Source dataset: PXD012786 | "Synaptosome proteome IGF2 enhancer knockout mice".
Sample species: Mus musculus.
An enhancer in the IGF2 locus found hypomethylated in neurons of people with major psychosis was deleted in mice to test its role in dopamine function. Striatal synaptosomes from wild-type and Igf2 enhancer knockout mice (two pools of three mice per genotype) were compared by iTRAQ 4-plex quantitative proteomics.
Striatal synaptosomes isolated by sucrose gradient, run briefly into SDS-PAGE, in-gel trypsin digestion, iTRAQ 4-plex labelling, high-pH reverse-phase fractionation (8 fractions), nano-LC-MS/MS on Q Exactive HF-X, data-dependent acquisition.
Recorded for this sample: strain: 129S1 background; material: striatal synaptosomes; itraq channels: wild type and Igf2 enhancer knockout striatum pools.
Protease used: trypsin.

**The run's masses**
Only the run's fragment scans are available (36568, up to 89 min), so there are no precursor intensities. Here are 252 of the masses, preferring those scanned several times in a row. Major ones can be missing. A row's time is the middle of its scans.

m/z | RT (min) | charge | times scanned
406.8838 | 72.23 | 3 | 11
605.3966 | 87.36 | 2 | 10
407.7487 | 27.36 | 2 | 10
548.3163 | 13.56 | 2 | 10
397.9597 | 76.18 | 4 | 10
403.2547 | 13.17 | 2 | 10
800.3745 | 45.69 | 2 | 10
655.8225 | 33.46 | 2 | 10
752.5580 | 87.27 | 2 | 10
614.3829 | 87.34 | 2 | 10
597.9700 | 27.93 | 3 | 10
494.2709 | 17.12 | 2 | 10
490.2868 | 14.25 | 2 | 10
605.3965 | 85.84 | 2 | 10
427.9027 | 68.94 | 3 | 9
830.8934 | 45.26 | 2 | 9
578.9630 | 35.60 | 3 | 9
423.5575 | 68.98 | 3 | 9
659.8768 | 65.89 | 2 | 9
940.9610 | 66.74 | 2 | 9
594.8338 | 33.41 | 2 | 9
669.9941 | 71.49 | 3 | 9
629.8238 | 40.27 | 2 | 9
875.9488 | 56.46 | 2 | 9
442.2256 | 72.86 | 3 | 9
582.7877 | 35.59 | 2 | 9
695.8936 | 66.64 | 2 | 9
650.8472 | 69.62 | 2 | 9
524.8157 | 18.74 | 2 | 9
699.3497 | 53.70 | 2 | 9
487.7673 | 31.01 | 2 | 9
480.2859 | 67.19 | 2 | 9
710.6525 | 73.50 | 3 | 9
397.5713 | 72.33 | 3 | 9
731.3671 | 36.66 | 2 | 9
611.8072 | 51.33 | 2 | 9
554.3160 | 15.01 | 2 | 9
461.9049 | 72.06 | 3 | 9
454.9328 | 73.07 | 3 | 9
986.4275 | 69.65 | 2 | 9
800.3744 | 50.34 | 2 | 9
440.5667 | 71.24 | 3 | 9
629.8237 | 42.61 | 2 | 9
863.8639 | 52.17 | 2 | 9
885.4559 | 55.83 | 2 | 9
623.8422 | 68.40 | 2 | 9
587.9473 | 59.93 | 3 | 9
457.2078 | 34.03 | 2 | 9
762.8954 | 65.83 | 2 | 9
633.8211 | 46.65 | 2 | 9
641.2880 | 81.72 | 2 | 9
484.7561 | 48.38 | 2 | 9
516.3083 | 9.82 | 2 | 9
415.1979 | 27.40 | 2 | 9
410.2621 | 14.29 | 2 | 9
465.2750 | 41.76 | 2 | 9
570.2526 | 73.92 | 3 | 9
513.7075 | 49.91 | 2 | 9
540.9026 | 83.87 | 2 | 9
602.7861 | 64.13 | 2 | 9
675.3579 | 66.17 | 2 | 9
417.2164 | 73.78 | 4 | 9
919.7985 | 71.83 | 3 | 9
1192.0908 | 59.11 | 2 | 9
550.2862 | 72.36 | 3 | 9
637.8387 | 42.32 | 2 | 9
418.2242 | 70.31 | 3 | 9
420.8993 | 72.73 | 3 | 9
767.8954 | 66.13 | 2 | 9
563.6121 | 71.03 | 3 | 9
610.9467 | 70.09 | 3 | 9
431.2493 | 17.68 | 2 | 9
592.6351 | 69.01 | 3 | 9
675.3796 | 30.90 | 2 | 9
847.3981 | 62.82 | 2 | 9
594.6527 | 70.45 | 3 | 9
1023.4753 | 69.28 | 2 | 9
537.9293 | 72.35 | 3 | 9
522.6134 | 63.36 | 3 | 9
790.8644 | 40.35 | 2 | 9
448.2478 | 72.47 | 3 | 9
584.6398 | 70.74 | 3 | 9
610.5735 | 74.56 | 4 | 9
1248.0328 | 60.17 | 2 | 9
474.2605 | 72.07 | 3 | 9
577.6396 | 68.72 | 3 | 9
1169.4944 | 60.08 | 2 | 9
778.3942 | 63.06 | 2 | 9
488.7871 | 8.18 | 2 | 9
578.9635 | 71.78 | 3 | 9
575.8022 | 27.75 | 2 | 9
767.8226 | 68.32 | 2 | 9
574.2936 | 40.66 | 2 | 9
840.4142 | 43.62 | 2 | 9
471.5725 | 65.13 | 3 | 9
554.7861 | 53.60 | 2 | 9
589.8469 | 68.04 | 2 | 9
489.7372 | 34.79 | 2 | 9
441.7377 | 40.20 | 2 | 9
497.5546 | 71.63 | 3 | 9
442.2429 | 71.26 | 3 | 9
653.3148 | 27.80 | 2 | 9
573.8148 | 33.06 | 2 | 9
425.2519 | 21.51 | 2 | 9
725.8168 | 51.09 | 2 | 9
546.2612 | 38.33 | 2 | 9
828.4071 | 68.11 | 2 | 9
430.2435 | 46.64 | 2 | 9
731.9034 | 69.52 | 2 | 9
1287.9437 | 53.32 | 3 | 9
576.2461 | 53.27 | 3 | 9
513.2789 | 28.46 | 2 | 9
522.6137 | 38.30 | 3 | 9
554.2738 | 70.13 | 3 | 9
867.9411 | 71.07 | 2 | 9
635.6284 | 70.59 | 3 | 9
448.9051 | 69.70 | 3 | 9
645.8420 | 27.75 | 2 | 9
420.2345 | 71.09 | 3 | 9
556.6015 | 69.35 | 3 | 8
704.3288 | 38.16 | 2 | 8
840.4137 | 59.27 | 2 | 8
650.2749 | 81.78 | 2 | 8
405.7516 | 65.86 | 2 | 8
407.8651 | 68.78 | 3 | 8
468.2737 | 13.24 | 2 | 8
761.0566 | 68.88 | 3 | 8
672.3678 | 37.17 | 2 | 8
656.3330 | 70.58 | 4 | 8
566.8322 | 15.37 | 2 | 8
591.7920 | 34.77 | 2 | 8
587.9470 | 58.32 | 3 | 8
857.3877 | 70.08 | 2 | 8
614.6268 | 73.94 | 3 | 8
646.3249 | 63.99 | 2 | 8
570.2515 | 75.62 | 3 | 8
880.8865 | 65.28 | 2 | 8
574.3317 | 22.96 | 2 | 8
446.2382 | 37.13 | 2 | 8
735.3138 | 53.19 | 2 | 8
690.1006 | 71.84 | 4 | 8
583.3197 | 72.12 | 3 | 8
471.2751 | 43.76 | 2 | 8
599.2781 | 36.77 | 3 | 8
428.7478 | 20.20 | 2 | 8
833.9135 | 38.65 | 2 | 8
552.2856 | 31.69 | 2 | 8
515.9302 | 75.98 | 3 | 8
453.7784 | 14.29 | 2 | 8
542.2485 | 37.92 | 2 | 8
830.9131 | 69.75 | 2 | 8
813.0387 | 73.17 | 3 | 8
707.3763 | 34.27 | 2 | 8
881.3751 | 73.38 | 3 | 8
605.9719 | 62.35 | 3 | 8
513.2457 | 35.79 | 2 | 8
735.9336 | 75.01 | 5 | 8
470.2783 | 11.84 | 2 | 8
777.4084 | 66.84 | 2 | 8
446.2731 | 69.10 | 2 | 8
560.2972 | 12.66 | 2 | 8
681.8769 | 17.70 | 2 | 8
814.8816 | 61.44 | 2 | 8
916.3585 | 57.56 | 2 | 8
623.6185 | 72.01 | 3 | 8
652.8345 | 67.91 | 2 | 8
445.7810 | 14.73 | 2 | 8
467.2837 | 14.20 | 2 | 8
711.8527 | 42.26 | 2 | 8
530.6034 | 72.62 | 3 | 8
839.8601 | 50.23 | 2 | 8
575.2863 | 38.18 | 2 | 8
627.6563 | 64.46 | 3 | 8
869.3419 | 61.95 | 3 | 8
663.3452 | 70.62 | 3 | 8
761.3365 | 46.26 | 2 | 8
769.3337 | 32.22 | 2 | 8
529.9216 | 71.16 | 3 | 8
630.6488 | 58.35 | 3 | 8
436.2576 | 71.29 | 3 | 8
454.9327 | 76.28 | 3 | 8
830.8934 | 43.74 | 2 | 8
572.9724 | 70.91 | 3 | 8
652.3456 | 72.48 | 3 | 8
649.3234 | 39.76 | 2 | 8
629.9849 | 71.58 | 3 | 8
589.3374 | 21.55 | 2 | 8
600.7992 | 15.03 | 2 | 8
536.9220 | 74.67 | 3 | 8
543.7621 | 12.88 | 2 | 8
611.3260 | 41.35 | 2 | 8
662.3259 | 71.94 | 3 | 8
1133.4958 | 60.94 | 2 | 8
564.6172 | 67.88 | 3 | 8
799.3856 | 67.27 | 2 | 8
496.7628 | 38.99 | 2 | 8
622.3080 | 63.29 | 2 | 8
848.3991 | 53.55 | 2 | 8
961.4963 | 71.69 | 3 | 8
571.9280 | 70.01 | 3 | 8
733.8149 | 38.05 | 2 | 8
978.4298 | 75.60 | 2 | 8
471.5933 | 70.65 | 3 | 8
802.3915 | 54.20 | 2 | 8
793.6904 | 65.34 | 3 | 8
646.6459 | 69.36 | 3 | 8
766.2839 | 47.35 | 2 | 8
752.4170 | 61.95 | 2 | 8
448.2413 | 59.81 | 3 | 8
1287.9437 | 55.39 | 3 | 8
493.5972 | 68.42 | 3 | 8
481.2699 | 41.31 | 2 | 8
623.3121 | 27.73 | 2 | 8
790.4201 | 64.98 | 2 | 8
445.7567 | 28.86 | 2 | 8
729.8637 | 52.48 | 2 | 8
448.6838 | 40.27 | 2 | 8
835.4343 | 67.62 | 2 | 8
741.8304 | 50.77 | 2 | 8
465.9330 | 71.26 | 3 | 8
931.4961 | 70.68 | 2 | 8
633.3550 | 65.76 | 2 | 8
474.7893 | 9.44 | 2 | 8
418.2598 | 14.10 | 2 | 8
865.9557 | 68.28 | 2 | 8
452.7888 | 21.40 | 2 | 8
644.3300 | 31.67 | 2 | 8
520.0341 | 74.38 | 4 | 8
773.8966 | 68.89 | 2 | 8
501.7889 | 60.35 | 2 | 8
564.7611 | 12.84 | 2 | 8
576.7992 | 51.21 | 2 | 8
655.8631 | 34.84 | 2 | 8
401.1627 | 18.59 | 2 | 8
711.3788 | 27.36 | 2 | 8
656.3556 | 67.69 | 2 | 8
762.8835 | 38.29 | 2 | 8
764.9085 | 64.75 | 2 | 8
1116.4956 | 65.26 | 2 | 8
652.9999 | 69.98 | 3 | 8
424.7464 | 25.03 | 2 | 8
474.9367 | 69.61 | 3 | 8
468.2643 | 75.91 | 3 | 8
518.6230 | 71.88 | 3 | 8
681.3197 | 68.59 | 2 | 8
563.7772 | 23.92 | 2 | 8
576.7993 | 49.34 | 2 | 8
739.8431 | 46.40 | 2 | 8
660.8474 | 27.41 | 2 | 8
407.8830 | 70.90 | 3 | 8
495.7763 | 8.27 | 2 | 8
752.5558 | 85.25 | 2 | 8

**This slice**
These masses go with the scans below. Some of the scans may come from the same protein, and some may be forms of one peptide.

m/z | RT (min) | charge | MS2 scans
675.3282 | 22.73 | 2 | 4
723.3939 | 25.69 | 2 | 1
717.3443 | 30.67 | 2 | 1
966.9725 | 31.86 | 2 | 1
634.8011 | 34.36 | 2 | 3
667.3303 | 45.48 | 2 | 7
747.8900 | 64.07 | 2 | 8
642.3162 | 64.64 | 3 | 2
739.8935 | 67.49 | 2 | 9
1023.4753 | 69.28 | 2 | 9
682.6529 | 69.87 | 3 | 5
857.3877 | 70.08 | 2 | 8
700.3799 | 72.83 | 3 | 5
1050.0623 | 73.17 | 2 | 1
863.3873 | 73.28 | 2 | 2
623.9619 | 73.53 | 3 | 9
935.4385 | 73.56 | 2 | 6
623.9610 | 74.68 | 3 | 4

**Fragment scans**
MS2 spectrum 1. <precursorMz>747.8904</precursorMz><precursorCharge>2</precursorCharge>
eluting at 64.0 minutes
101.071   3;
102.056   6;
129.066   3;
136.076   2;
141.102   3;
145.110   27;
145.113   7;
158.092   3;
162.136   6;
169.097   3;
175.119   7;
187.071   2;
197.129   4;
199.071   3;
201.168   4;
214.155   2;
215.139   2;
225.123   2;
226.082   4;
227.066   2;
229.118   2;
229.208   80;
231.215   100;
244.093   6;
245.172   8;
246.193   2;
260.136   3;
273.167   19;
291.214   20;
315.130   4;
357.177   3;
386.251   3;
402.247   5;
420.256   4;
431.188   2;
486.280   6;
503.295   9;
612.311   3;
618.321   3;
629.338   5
Marked peaks: 291.214 y1 +K(+144.10), 420.256 y2 +E, 273.167 b1 +(+144.10)-Q, 386.251 b2 +I, 629.338 b4 +QD, 402.247 y2-H2O, 503.295 y3-CH4SO, 618.321 y4-CH4SO, 612.311 b4-NH3, 245.172 a1, 101.071 immonium Q, 102.056 immonium E, 145.110 whole tag
Peptide: (+144.10)-QIQDAIDM(+15.99)EK(+144.10) (prob. 99%)
Protein: ATP synthase peripheral stalk subunit b, mitochondrial (Atp5pb, Q9CQQ7)

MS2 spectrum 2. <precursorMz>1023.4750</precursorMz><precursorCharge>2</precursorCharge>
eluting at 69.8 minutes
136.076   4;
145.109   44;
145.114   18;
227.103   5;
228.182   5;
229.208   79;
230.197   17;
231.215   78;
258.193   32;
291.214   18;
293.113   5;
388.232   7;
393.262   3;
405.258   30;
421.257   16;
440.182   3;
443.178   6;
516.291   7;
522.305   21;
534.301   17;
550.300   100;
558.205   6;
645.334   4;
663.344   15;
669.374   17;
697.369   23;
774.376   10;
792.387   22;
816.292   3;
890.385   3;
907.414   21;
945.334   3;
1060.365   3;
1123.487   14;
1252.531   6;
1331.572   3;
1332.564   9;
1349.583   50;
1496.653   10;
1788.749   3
Marked peaks: 291.214 y1 +K(+144.10), 405.258 y2 +N, 534.301 y3 +E, 663.344 y4 +E, 792.387 y5 +E, 907.414 y6 +D, 1123.487 y8 +TD, 1252.531 y9 +E, 1349.583 y10 +P, 1496.653 y11 +F, 1788.749 y13 +YE, 258.193 b1 +(+144.10)-I, 421.257 b2 +Y, 550.300 b3 +E, 697.369 b4 +F, 388.232 y2-NH3, 516.291 y3-H2O, 645.334 y4-H2O, 774.376 y5-H2O, 890.385 y6-NH3, 1331.572 y10-H2O, 1332.564 y10-NH3, 230.197 a1, 393.262 a2, 522.305 a3, 669.374 a4, 227.103 internal PE, 293.113 internal YE, 440.182 internal YEF, 443.178 internal PETD, 558.205 internal PETDD, 136.076 immonium Y, 145.109 whole tag
Peptide: (+144.10)-IYEFPETDDEEENK(+144.10) (prob. 99%)
Protein: Septin-7 (Septin7, O55131)

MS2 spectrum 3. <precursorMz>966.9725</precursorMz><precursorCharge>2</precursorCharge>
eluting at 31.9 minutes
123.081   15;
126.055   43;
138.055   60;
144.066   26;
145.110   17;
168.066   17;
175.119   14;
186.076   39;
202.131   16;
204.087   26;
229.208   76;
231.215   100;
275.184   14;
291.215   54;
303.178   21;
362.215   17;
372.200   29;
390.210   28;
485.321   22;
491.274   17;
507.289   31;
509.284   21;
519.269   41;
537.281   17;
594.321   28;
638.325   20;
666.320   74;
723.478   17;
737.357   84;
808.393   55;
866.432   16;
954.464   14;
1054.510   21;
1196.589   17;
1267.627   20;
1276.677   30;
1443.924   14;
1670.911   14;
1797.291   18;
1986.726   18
Marked peaks: 291.215 y1 +K(+144.10), 507.289 y3 +SE, 594.321 y4 +S, 866.432 y8, 1054.510 y10 +TS, 1196.589 y12 +AA, 1267.627 y13 +A, 202.131 b1 +(+144.10)-G, 303.178 b2 +T, 390.210 b3 +S, 537.281 b4 +F, 666.320 b5 +E, 737.357 b6 +A, 808.393 b7 +A, 372.200 b3-H2O, 519.269 b4-H2O, 275.184 a2, 362.215 a3, 509.284 a4, 638.325 a5, 145.110 whole tag
Peptide: (+144.10)-GTSFEAAATSGGSASSEK(+144.10) (prob. 99%)
Protein: Electron transfer flavoprotein subunit alpha, mitochondrial (Etfa, Q99LC5)

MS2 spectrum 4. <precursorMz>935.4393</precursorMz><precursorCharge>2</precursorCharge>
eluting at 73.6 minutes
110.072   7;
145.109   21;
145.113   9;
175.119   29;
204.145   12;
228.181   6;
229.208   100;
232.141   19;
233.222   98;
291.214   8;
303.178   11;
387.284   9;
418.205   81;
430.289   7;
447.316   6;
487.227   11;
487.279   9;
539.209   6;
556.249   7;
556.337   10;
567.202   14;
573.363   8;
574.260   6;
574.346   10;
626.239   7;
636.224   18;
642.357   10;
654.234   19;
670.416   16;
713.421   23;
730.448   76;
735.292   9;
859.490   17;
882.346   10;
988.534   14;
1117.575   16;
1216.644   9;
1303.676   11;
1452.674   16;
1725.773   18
Marked peaks: 175.119 y1 +R, 447.316 y2 +K(+144.10), 730.448 y4 +PW, 859.490 y5 +E, 988.534 y6 +E, 1117.575 y7 +E, 1216.644 y8 +V, 1303.676 y9 +S, 1452.674 y10 +C(+45.99), 232.141 b1 +(+144.10)-S, 303.178 b2 +A, 418.205 b3 +D, 567.202 b4 +C(+45.99), 654.234 b5 +S, 882.346 b7 +VE, 430.289 y2-NH3, 713.421 y4-NH3, 636.224 b5-H2O, 735.292 b6-H2O, 204.145 a1, 539.209 a4, 626.239 a5, 556.337 internal PWK(+144.10), 145.109 whole tag
Peptide: (+144.10)-SADC(+45.99)SVEEEPWK(+144.10)R (prob. 99%)
Protein: Excitatory amino acid transporter 2 (Slc1a2, P43006)

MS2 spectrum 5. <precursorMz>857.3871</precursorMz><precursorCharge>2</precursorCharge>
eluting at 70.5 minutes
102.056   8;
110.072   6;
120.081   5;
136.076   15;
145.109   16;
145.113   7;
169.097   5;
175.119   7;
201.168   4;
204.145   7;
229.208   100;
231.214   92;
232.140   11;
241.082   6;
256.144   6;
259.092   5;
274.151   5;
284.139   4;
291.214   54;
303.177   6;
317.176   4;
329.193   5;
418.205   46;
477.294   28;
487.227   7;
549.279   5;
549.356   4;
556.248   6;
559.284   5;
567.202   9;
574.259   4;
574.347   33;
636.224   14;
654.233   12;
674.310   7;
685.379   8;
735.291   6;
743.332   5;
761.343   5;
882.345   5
Relative to scan 4, this peptide measures about 156.10 Da lighter. Shared peaks include scan 4's b1, b2, b3, b4, b5 and b7. Moved by the same mass: that scan's y2 to 291.214 (y1 here), y4 to 574.347 (y3 here).
Marked peaks: 291.214 y1 +K(+144.10), 477.294 y2 +W, 574.347 y3 +P, 232.140 b1 +(+144.10)-S, 303.177 b2 +A, 418.205 b3 +D, 567.202 b4 +C(+45.99), 654.233 b5 +S, 882.345 b7 +VE, 685.379 y4-H2O, 636.224 b5-H2O, 735.291 b6-H2O, 204.145 a1, 241.082 internal EE-H2O, 256.144 internal PW-CO, 259.092 internal EE, 284.139 internal PW, 102.056 immonium E, 145.109 whole tag
Peptide: (+144.10)-SADC(+45.99)SVEEEPWK(+144.10) (prob. 99%)
Protein: Excitatory amino acid transporter 2 (Slc1a2, P43006)

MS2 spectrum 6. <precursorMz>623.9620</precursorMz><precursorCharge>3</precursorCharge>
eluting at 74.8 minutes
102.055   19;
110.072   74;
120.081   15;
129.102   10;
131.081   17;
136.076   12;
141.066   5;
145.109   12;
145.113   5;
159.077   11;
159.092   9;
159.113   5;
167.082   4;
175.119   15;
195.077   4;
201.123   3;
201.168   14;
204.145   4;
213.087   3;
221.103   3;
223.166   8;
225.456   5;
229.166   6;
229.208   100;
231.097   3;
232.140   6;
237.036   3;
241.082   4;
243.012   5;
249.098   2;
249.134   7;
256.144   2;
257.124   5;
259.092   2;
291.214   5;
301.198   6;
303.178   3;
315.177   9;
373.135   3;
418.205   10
The same neutral mass as scan 4, at another charge. The peaks in common include that scan's b1, b2, b3 and y1.
Marked peaks: 175.119 y1 +R, 232.140 b1 +(+144.10)-S, 303.178 b2 +A, 418.205 b3 +D, 204.145 a1, 102.055 immonium E, 159.092 immonium W, 145.109 whole tag
Peptide: (+144.10)-SADC(+45.99)SVEEEPWK(+144.10)R (prob. 90%)
Protein: Excitatory amino acid transporter 2 (Slc1a2, P43006)

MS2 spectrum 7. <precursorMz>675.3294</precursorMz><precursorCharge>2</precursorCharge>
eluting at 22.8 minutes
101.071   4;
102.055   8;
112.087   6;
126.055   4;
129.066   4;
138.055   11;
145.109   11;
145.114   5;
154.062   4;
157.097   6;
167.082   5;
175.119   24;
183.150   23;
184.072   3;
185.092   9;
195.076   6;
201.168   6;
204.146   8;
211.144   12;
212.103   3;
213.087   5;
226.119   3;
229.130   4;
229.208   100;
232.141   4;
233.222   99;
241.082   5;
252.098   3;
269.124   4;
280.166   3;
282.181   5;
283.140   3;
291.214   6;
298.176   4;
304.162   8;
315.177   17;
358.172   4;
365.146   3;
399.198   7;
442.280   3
Marked peaks: 175.119 y1 +R, 304.162 y2 +E, 232.141 b1 +(+144.10)-S, 442.280 b3 +PL, 204.146 a1, 101.071 immonium Q, 102.055 immonium E, 112.087 immonium R-NH3, 145.109 whole tag
Peptide: (+144.10)-SPLAQM(+15.99)EEER (prob. 90%)
Protein: Septin-7 (Septin7, O55131)

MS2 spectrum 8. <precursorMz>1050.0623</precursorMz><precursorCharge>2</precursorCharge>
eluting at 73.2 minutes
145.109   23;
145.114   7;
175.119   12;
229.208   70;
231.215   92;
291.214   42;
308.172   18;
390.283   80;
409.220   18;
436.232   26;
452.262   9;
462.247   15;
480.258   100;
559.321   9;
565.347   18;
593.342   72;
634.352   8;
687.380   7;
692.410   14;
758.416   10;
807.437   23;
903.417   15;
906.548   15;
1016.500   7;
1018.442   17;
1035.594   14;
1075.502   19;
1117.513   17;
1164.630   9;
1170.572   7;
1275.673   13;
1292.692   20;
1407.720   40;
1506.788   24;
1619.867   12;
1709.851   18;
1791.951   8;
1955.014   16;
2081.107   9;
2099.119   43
Marked peaks: 291.214 y1 +K(+144.10), 390.283 y2 +V, 634.352 y4 +ED, 906.548 y5 +K(+144.10), 1035.594 y6 +E, 1164.630 y7 +E, 1292.692 y8 +Q, 1407.720 y9 +D, 1506.788 y10 +V, 1619.867 y11 +L, 1791.951 y13 +TA, 308.172 b1 +(+144.10)-Y, 409.220 b2 +T, 480.258 b3 +A, 593.342 b4 +L, 692.410 b5 +V, 807.437 b6 +D, 1709.851 b12, 1275.673 y8-NH3, 462.247 b3-H2O, 452.262 a3, 565.347 a4, 2099.119 p, 145.109 whole tag
Peptide: (+144.10)-YTALVDQEEK(+144.10)EDVK(+144.10) (prob. 99%)
Protein: ATP synthase peripheral stalk subunit d, mitochondrial (Atp5pd, Q9DCX2)

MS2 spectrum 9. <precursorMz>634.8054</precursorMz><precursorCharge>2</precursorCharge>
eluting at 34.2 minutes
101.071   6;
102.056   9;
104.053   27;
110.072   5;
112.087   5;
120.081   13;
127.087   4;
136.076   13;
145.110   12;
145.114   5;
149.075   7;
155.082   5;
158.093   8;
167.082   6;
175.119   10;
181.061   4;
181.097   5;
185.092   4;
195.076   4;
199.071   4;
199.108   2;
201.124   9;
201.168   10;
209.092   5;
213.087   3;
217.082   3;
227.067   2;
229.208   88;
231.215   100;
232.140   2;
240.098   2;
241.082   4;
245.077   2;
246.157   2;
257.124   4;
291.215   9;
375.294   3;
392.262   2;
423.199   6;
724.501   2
Marked peaks: no ion series assigned
Peptide: unknown

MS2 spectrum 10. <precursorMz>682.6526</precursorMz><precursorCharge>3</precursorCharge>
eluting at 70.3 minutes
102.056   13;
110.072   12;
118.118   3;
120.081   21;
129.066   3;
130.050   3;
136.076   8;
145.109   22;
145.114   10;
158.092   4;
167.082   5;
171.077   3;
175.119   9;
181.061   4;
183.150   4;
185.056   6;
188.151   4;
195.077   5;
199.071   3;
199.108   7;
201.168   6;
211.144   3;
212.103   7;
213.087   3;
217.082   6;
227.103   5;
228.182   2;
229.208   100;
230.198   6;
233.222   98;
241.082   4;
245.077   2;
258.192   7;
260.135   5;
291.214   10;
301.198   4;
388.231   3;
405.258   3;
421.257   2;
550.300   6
The same neutral mass as scan 2, at another charge and at about the same time. The peaks in common include that scan's b1, b2, b3, y1 and y2.
Marked peaks: 291.214 y1 +K(+144.10), 405.258 y2 +N, 258.192 b1 +(+144.10)-I, 421.257 b2 +Y, 550.300 b3 +E, 388.231 y2-NH3, 230.198 a1, 102.056 immonium E, 120.081 immonium F, 136.076 immonium Y, 145.109 whole tag
Peptide: (+144.10)-IYEFPETDDEEENK(+144.10) (prob. 90%)
Protein: Septin-7 (Septin7, O55131)

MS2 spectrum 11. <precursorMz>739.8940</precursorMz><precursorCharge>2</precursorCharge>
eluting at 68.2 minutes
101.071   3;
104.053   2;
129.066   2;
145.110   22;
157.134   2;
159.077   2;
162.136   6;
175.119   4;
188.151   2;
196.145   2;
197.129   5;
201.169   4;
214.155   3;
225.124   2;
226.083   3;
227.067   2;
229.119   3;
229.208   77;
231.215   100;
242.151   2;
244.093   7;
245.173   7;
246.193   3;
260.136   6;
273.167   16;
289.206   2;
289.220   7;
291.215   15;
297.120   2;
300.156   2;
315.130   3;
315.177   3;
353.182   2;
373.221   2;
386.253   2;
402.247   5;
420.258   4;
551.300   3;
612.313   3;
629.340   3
Against scan 1, this peptide measures about 15.99 Da lighter. The peaks in common include that scan's b1, b2, b4, y1 and y2.
Marked peaks: 291.215 y1 +K(+144.10), 420.258 y2 +E, 551.300 y3 +M, 273.167 b1 +(+144.10)-Q, 386.253 b2 +I, 629.340 b4 +QD, 402.247 y2-H2O, 612.313 b4-NH3, 245.173 a1, 101.071 immonium Q, 104.053 immonium M, 145.110 whole tag
Peptide: (+144.10)-QIQDAIDMEK(+144.10) (prob. 99%)
Protein: ATP synthase peripheral stalk subunit b, mitochondrial (Atp5pb, Q9CQQ7)

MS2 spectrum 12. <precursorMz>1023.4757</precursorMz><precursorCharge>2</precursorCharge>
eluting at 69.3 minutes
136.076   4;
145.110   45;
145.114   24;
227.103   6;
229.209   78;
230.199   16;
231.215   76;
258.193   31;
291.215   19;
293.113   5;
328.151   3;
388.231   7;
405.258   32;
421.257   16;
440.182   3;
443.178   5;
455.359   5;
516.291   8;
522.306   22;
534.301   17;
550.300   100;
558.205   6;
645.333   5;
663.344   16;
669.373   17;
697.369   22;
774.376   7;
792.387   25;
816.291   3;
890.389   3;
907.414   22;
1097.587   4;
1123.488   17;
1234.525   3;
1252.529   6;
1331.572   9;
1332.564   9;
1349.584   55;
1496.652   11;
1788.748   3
The same neutral mass as scan 10, at another charge. The peaks in common include scan 10's b1, b2, b3, y1 and y2.
Marked peaks: 291.215 y1 +K(+144.10), 405.258 y2 +N, 534.301 y3 +E, 663.344 y4 +E, 792.387 y5 +E, 907.414 y6 +D, 1123.488 y8 +TD, 1252.529 y9 +E, 1349.584 y10 +P, 1496.652 y11 +F, 1788.748 y13 +YE, 258.193 b1 +(+144.10)-I, 421.257 b2 +Y, 550.300 b3 +E, 697.369 b4 +F, 388.231 y2-NH3, 516.291 y3-H2O, 645.333 y4-H2O, 774.376 y5-H2O, 890.389 y6-NH3, 1234.525 y9-H2O, 1331.572 y10-H2O, 1332.564 y10-NH3, 230.199 a1, 522.306 a3, 669.373 a4, 227.103 internal PE, 293.113 internal YE, 328.151 internal PET, 440.182 internal YEF, 443.178 internal PETD, 558.205 internal PETDD, 136.076 immonium Y, 145.110 whole tag
Peptide: (+144.10)-IYEFPETDDEEENK(+144.10) (prob. 99%)
Protein: Septin-7 (Septin7, O55131)

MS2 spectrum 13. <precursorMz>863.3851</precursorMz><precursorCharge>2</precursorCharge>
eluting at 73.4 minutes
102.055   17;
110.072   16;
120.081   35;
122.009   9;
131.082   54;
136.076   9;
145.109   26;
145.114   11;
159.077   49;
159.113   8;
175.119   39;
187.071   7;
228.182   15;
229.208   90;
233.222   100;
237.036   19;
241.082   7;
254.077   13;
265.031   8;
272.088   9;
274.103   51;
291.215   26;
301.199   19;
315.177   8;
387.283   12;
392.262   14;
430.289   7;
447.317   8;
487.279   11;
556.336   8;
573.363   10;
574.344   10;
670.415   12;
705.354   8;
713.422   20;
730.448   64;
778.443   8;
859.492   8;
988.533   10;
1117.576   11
Relative to scan 4, this peptide measures about 144.11 Da lighter. Recurring here: scan 4's y1, y2, y4, y5, y6 and y7. Moved by the same mass: scan 4's b3 to 274.103.
Marked peaks: 175.119 y1 +R, 447.317 y2 +K(+144.10), 730.448 y4 +PW, 859.492 y5 +E, 988.533 y6 +E, 1117.576 y7 +E, 159.077 b2 +SA, 274.103 b3 +D, 430.289 y2-NH3, 713.422 y4-NH3, 131.082 a2, 556.336 internal PWK(+144.10), 102.055 immonium E, 145.109 whole tag
Peptide: SADC(+45.99)SVEEEPWK(+144.10)R (prob. 99%)
Protein: Excitatory amino acid transporter 2 (Slc1a2, P43006)

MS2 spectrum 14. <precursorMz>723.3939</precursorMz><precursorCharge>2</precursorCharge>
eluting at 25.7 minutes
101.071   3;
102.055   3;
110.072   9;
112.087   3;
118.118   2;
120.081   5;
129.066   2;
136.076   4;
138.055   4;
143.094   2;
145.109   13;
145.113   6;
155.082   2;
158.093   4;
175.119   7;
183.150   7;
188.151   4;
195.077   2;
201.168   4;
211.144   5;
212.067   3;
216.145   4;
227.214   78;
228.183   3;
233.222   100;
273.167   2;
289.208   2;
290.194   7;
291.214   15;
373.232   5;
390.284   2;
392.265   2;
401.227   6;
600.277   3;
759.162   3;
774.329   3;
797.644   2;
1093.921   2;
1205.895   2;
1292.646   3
Marked peaks: 291.214 y1 +K(+144.10), 390.284 y2 +V, 216.145 b1 +(+144.10)-A, 273.167 b2 +G, 401.227 b3 +Q, 188.151 a1, 373.232 a3, 101.071 immonium Q, 102.055 immonium E, 145.109 whole tag
Peptide: (+144.10)-AGQPLESDNVK(+144.10) (prob. 50%) or (+144.10)-QQLLEEERTR (prob. 5%)
Protein: TBC1 domain family member 24 (Tbc1d24, Q3UUG6), if the peptide is right

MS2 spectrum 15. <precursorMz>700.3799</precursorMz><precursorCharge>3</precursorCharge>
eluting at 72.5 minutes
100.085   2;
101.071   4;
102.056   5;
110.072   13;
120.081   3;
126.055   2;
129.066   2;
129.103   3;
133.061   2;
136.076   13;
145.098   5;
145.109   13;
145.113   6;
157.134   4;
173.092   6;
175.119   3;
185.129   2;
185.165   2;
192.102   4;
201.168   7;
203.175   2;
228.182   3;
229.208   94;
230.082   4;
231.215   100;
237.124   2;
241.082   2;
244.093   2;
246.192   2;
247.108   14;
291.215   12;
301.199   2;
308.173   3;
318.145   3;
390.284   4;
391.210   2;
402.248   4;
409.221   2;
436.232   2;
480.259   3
Same neutral mass as scan 8, in a different charge state. The peaks in common include scan 8's b1, b2, b3, y1 and y2.
Marked peaks: 291.215 y1 +K(+144.10), 390.284 y2 +V, 308.173 b1 +(+144.10)-Y, 409.221 b2 +T, 480.259 b3 +A, 391.210 b2-H2O, 101.071 immonium Q, 102.056 immonium E, 136.076 immonium Y, 145.109 whole tag
Peptide: (+144.10)-YTALVDQEEK(+144.10)EDVK(+144.10) (prob. 90%)
Protein: ATP synthase peripheral stalk subunit d, mitochondrial (Atp5pd, Q9DCX2)

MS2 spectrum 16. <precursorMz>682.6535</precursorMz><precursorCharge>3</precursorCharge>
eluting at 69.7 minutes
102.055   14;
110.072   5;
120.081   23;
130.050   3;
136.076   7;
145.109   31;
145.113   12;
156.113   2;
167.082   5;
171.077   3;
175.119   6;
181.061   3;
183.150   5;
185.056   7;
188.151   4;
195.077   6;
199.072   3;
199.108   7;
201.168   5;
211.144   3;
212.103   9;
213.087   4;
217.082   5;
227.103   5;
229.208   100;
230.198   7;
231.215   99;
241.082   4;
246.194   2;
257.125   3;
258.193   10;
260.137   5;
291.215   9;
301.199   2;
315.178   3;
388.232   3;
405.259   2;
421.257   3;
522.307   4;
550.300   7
The same neutral mass as scan 12, at another charge and at about the same time. Shared peaks include that scan's b1, b2, b3, y1 and y2.
Marked peaks: 291.215 y1 +K(+144.10), 405.259 y2 +N, 258.193 b1 +(+144.10)-I, 421.257 b2 +Y, 550.300 b3 +E, 388.232 y2-NH3, 230.198 a1, 522.307 a3, 102.055 immonium E, 120.081 immonium F, 136.076 immonium Y, 145.109 whole tag
Peptide: (+144.10)-IYEFPETDDEEENK(+144.10) (prob. 90%)
Protein: Septin-7 (Septin7, O55131)

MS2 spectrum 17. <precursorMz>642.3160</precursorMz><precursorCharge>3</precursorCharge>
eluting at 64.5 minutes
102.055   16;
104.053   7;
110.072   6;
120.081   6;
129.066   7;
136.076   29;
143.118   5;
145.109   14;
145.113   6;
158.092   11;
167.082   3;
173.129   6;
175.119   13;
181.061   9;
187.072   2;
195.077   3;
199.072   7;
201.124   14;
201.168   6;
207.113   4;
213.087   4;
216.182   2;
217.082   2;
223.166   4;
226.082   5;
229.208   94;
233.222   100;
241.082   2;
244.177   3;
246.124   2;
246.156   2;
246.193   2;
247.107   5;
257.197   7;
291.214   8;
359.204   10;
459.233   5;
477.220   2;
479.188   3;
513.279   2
Marked peaks: 175.119 y1 +R, 244.177 b1 +(+144.10)-V, 359.204 b2 +D, 158.092 y1-NH3, 513.279 b4-H2O, 216.182 a1, 102.055 immonium E, 136.076 immonium Y, 145.109 whole tag
Peptide: (+144.10)-VDATEESDLAQQYGVR (prob. 60%)
Protein: Protein disulfide-isomerase (P4hb, P09103), if the peptide is right

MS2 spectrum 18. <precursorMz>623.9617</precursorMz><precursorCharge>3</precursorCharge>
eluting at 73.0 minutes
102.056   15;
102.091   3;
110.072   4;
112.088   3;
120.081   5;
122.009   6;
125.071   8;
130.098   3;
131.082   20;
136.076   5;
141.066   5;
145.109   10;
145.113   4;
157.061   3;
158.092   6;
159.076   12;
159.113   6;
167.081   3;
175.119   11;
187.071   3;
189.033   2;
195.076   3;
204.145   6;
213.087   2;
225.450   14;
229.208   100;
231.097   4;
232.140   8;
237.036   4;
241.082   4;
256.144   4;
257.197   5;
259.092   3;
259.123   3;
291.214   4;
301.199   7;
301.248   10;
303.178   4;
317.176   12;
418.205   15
The same neutral mass as scan 4, in a different charge state. Shared peaks include scan 4's b1, b2, b3 and y1.
Marked peaks: 175.119 y1 +R, 232.140 b1 +(+144.10)-S, 303.178 b2 +A, 418.205 b3 +D, 158.092 y1-NH3, 204.145 a1, 102.056 immonium E, 112.088 immonium R-NH3, 145.109 whole tag
Peptide: (+144.10)-SADC(+45.99)SVEEEPWK(+144.10)R (prob. 90%)
Protein: Excitatory amino acid transporter 2 (Slc1a2, P43006)

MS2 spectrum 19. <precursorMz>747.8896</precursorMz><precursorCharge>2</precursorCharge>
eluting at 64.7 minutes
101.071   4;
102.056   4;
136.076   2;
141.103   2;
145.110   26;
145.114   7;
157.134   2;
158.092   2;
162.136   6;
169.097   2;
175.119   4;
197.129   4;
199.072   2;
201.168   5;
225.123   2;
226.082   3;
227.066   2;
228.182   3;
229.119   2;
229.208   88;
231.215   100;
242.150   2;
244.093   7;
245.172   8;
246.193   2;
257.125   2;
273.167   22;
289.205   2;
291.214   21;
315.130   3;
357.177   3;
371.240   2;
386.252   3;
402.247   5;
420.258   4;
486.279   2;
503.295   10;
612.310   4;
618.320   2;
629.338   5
Same precursor as scan 1. Shared peaks include that scan's b1, b2, b4, y1 and y2.
Marked peaks: 291.214 y1 +K(+144.10), 420.258 y2 +E, 273.167 b1 +(+144.10)-Q, 386.252 b2 +I, 629.338 b4 +QD, 402.247 y2-H2O, 503.295 y3-CH4SO, 618.320 y4-CH4SO, 612.310 b4-NH3, 245.172 a1, 101.071 immonium Q, 102.056 immonium E, 145.110 whole tag
Peptide: (+144.10)-QIQDAIDM(+15.99)EK(+144.10) (prob. 99%)
Protein: ATP synthase peripheral stalk subunit b, mitochondrial (Atp5pb, Q9CQQ7)

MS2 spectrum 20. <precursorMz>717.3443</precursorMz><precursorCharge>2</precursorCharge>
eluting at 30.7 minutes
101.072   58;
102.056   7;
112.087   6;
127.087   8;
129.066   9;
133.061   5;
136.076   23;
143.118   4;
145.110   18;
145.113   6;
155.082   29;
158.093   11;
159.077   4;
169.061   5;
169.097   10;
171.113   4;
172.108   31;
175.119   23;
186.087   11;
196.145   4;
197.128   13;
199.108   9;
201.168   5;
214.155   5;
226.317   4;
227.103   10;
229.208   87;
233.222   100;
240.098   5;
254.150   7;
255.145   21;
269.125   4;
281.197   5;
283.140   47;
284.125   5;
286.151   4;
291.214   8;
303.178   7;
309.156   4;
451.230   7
Marked peaks: 175.119 y1 +R, 303.178 y2 +Q, 158.093 y1-NH3, 286.151 y2-NH3, 101.072 immonium Q, 102.056 immonium E, 112.087 immonium R-NH3, 145.110 whole tag
Peptide: (+144.10)-MNEDGLTPEQR (prob. 60%)
Protein: Visinin-like protein 1 (Vsnl1, P62761), if the peptide is right

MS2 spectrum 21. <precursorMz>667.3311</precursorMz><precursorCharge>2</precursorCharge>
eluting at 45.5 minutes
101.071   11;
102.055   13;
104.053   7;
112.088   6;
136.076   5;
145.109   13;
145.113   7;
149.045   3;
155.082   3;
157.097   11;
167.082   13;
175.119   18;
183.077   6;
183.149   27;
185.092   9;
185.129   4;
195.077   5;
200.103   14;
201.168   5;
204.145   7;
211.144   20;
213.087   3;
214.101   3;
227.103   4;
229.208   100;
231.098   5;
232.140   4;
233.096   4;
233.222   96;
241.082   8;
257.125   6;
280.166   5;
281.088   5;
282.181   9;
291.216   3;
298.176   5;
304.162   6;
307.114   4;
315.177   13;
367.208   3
Compared with scan 7, this peptide measures about 16.00 Da lighter. The peaks in common include that scan's b1, y1 and y2.
Marked peaks: 175.119 y1 +R, 304.162 y2 +E, 232.140 b1 +(+144.10)-S, 204.145 a1, 101.071 immonium Q, 102.055 immonium E, 104.053 immonium M, 112.088 immonium R-NH3, 145.109 whole tag
Peptide: (+144.10)-SPLAQMEEER (prob. 90%)
Protein: Septin-7 (Septin7, O55131)

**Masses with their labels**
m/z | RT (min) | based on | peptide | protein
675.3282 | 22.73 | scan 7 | (+144.10)-SPLAQM(+15.99)EEER | Septin7
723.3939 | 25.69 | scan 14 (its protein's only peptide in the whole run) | (+144.10)-AGQPLESDNVK(+144.10) (only a guess) | Tbc1d24, if the peptide is right (rests on one peptide)
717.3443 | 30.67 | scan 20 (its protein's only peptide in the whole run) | (+144.10)-MNEDGLTPEQR (uncertain) | Vsnl1, if the peptide is right (rests on one peptide)
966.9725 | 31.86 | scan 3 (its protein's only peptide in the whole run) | (+144.10)-GTSFEAAATSGGSASSEK(+144.10) | Etfa (rests on one peptide)
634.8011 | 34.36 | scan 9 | unassigned | -
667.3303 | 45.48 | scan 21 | (+144.10)-SPLAQMEEER | Septin7
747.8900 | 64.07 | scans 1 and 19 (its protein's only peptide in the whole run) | (+144.10)-QIQDAIDM(+15.99)EK(+144.10) | Atp5pb (rests on one peptide)
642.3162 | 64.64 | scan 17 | (+144.10)-VDATEESDLAQQYGVR (uncertain) | P4hb, if the peptide is right
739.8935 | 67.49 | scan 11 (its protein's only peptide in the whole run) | (+144.10)-QIQDAIDMEK(+144.10) | Atp5pb (rests on one peptide)
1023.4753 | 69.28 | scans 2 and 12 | (+144.10)-IYEFPETDDEEENK(+144.10) | Septin7
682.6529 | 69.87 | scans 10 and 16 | (+144.10)-IYEFPETDDEEENK(+144.10) | Septin7
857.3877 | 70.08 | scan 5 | (+144.10)-SADC(+45.99)SVEEEPWK(+144.10) | Slc1a2
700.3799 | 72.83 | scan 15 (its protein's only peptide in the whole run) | (+144.10)-YTALVDQEEK(+144.10)EDVK(+144.10) | Atp5pd (rests on one peptide)
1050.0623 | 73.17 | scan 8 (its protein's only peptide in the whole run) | (+144.10)-YTALVDQEEK(+144.10)EDVK(+144.10) | Atp5pd (rests on one peptide)
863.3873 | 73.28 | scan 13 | SADC(+45.99)SVEEEPWK(+144.10)R | Slc1a2
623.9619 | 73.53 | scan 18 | (+144.10)-SADC(+45.99)SVEEEPWK(+144.10)R | Slc1a2
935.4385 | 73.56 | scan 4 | (+144.10)-SADC(+45.99)SVEEEPWK(+144.10)R | Slc1a2
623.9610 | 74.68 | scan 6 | (+144.10)-SADC(+45.99)SVEEEPWK(+144.10)R | Slc1a2

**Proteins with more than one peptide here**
- Scans 2, 7, 10, 12, 16 and 21: 2 peptides of Septin-7 (Septin7, O55131). These scans cover residues 221-234 and 333-342 of its 436 residues.
- Scans 4, 5, 6, 13 and 18: 2 peptides of Excitatory amino acid transporter 2 (Slc1a2, P43006). These scans cover residues 558-570 of its 572 residues.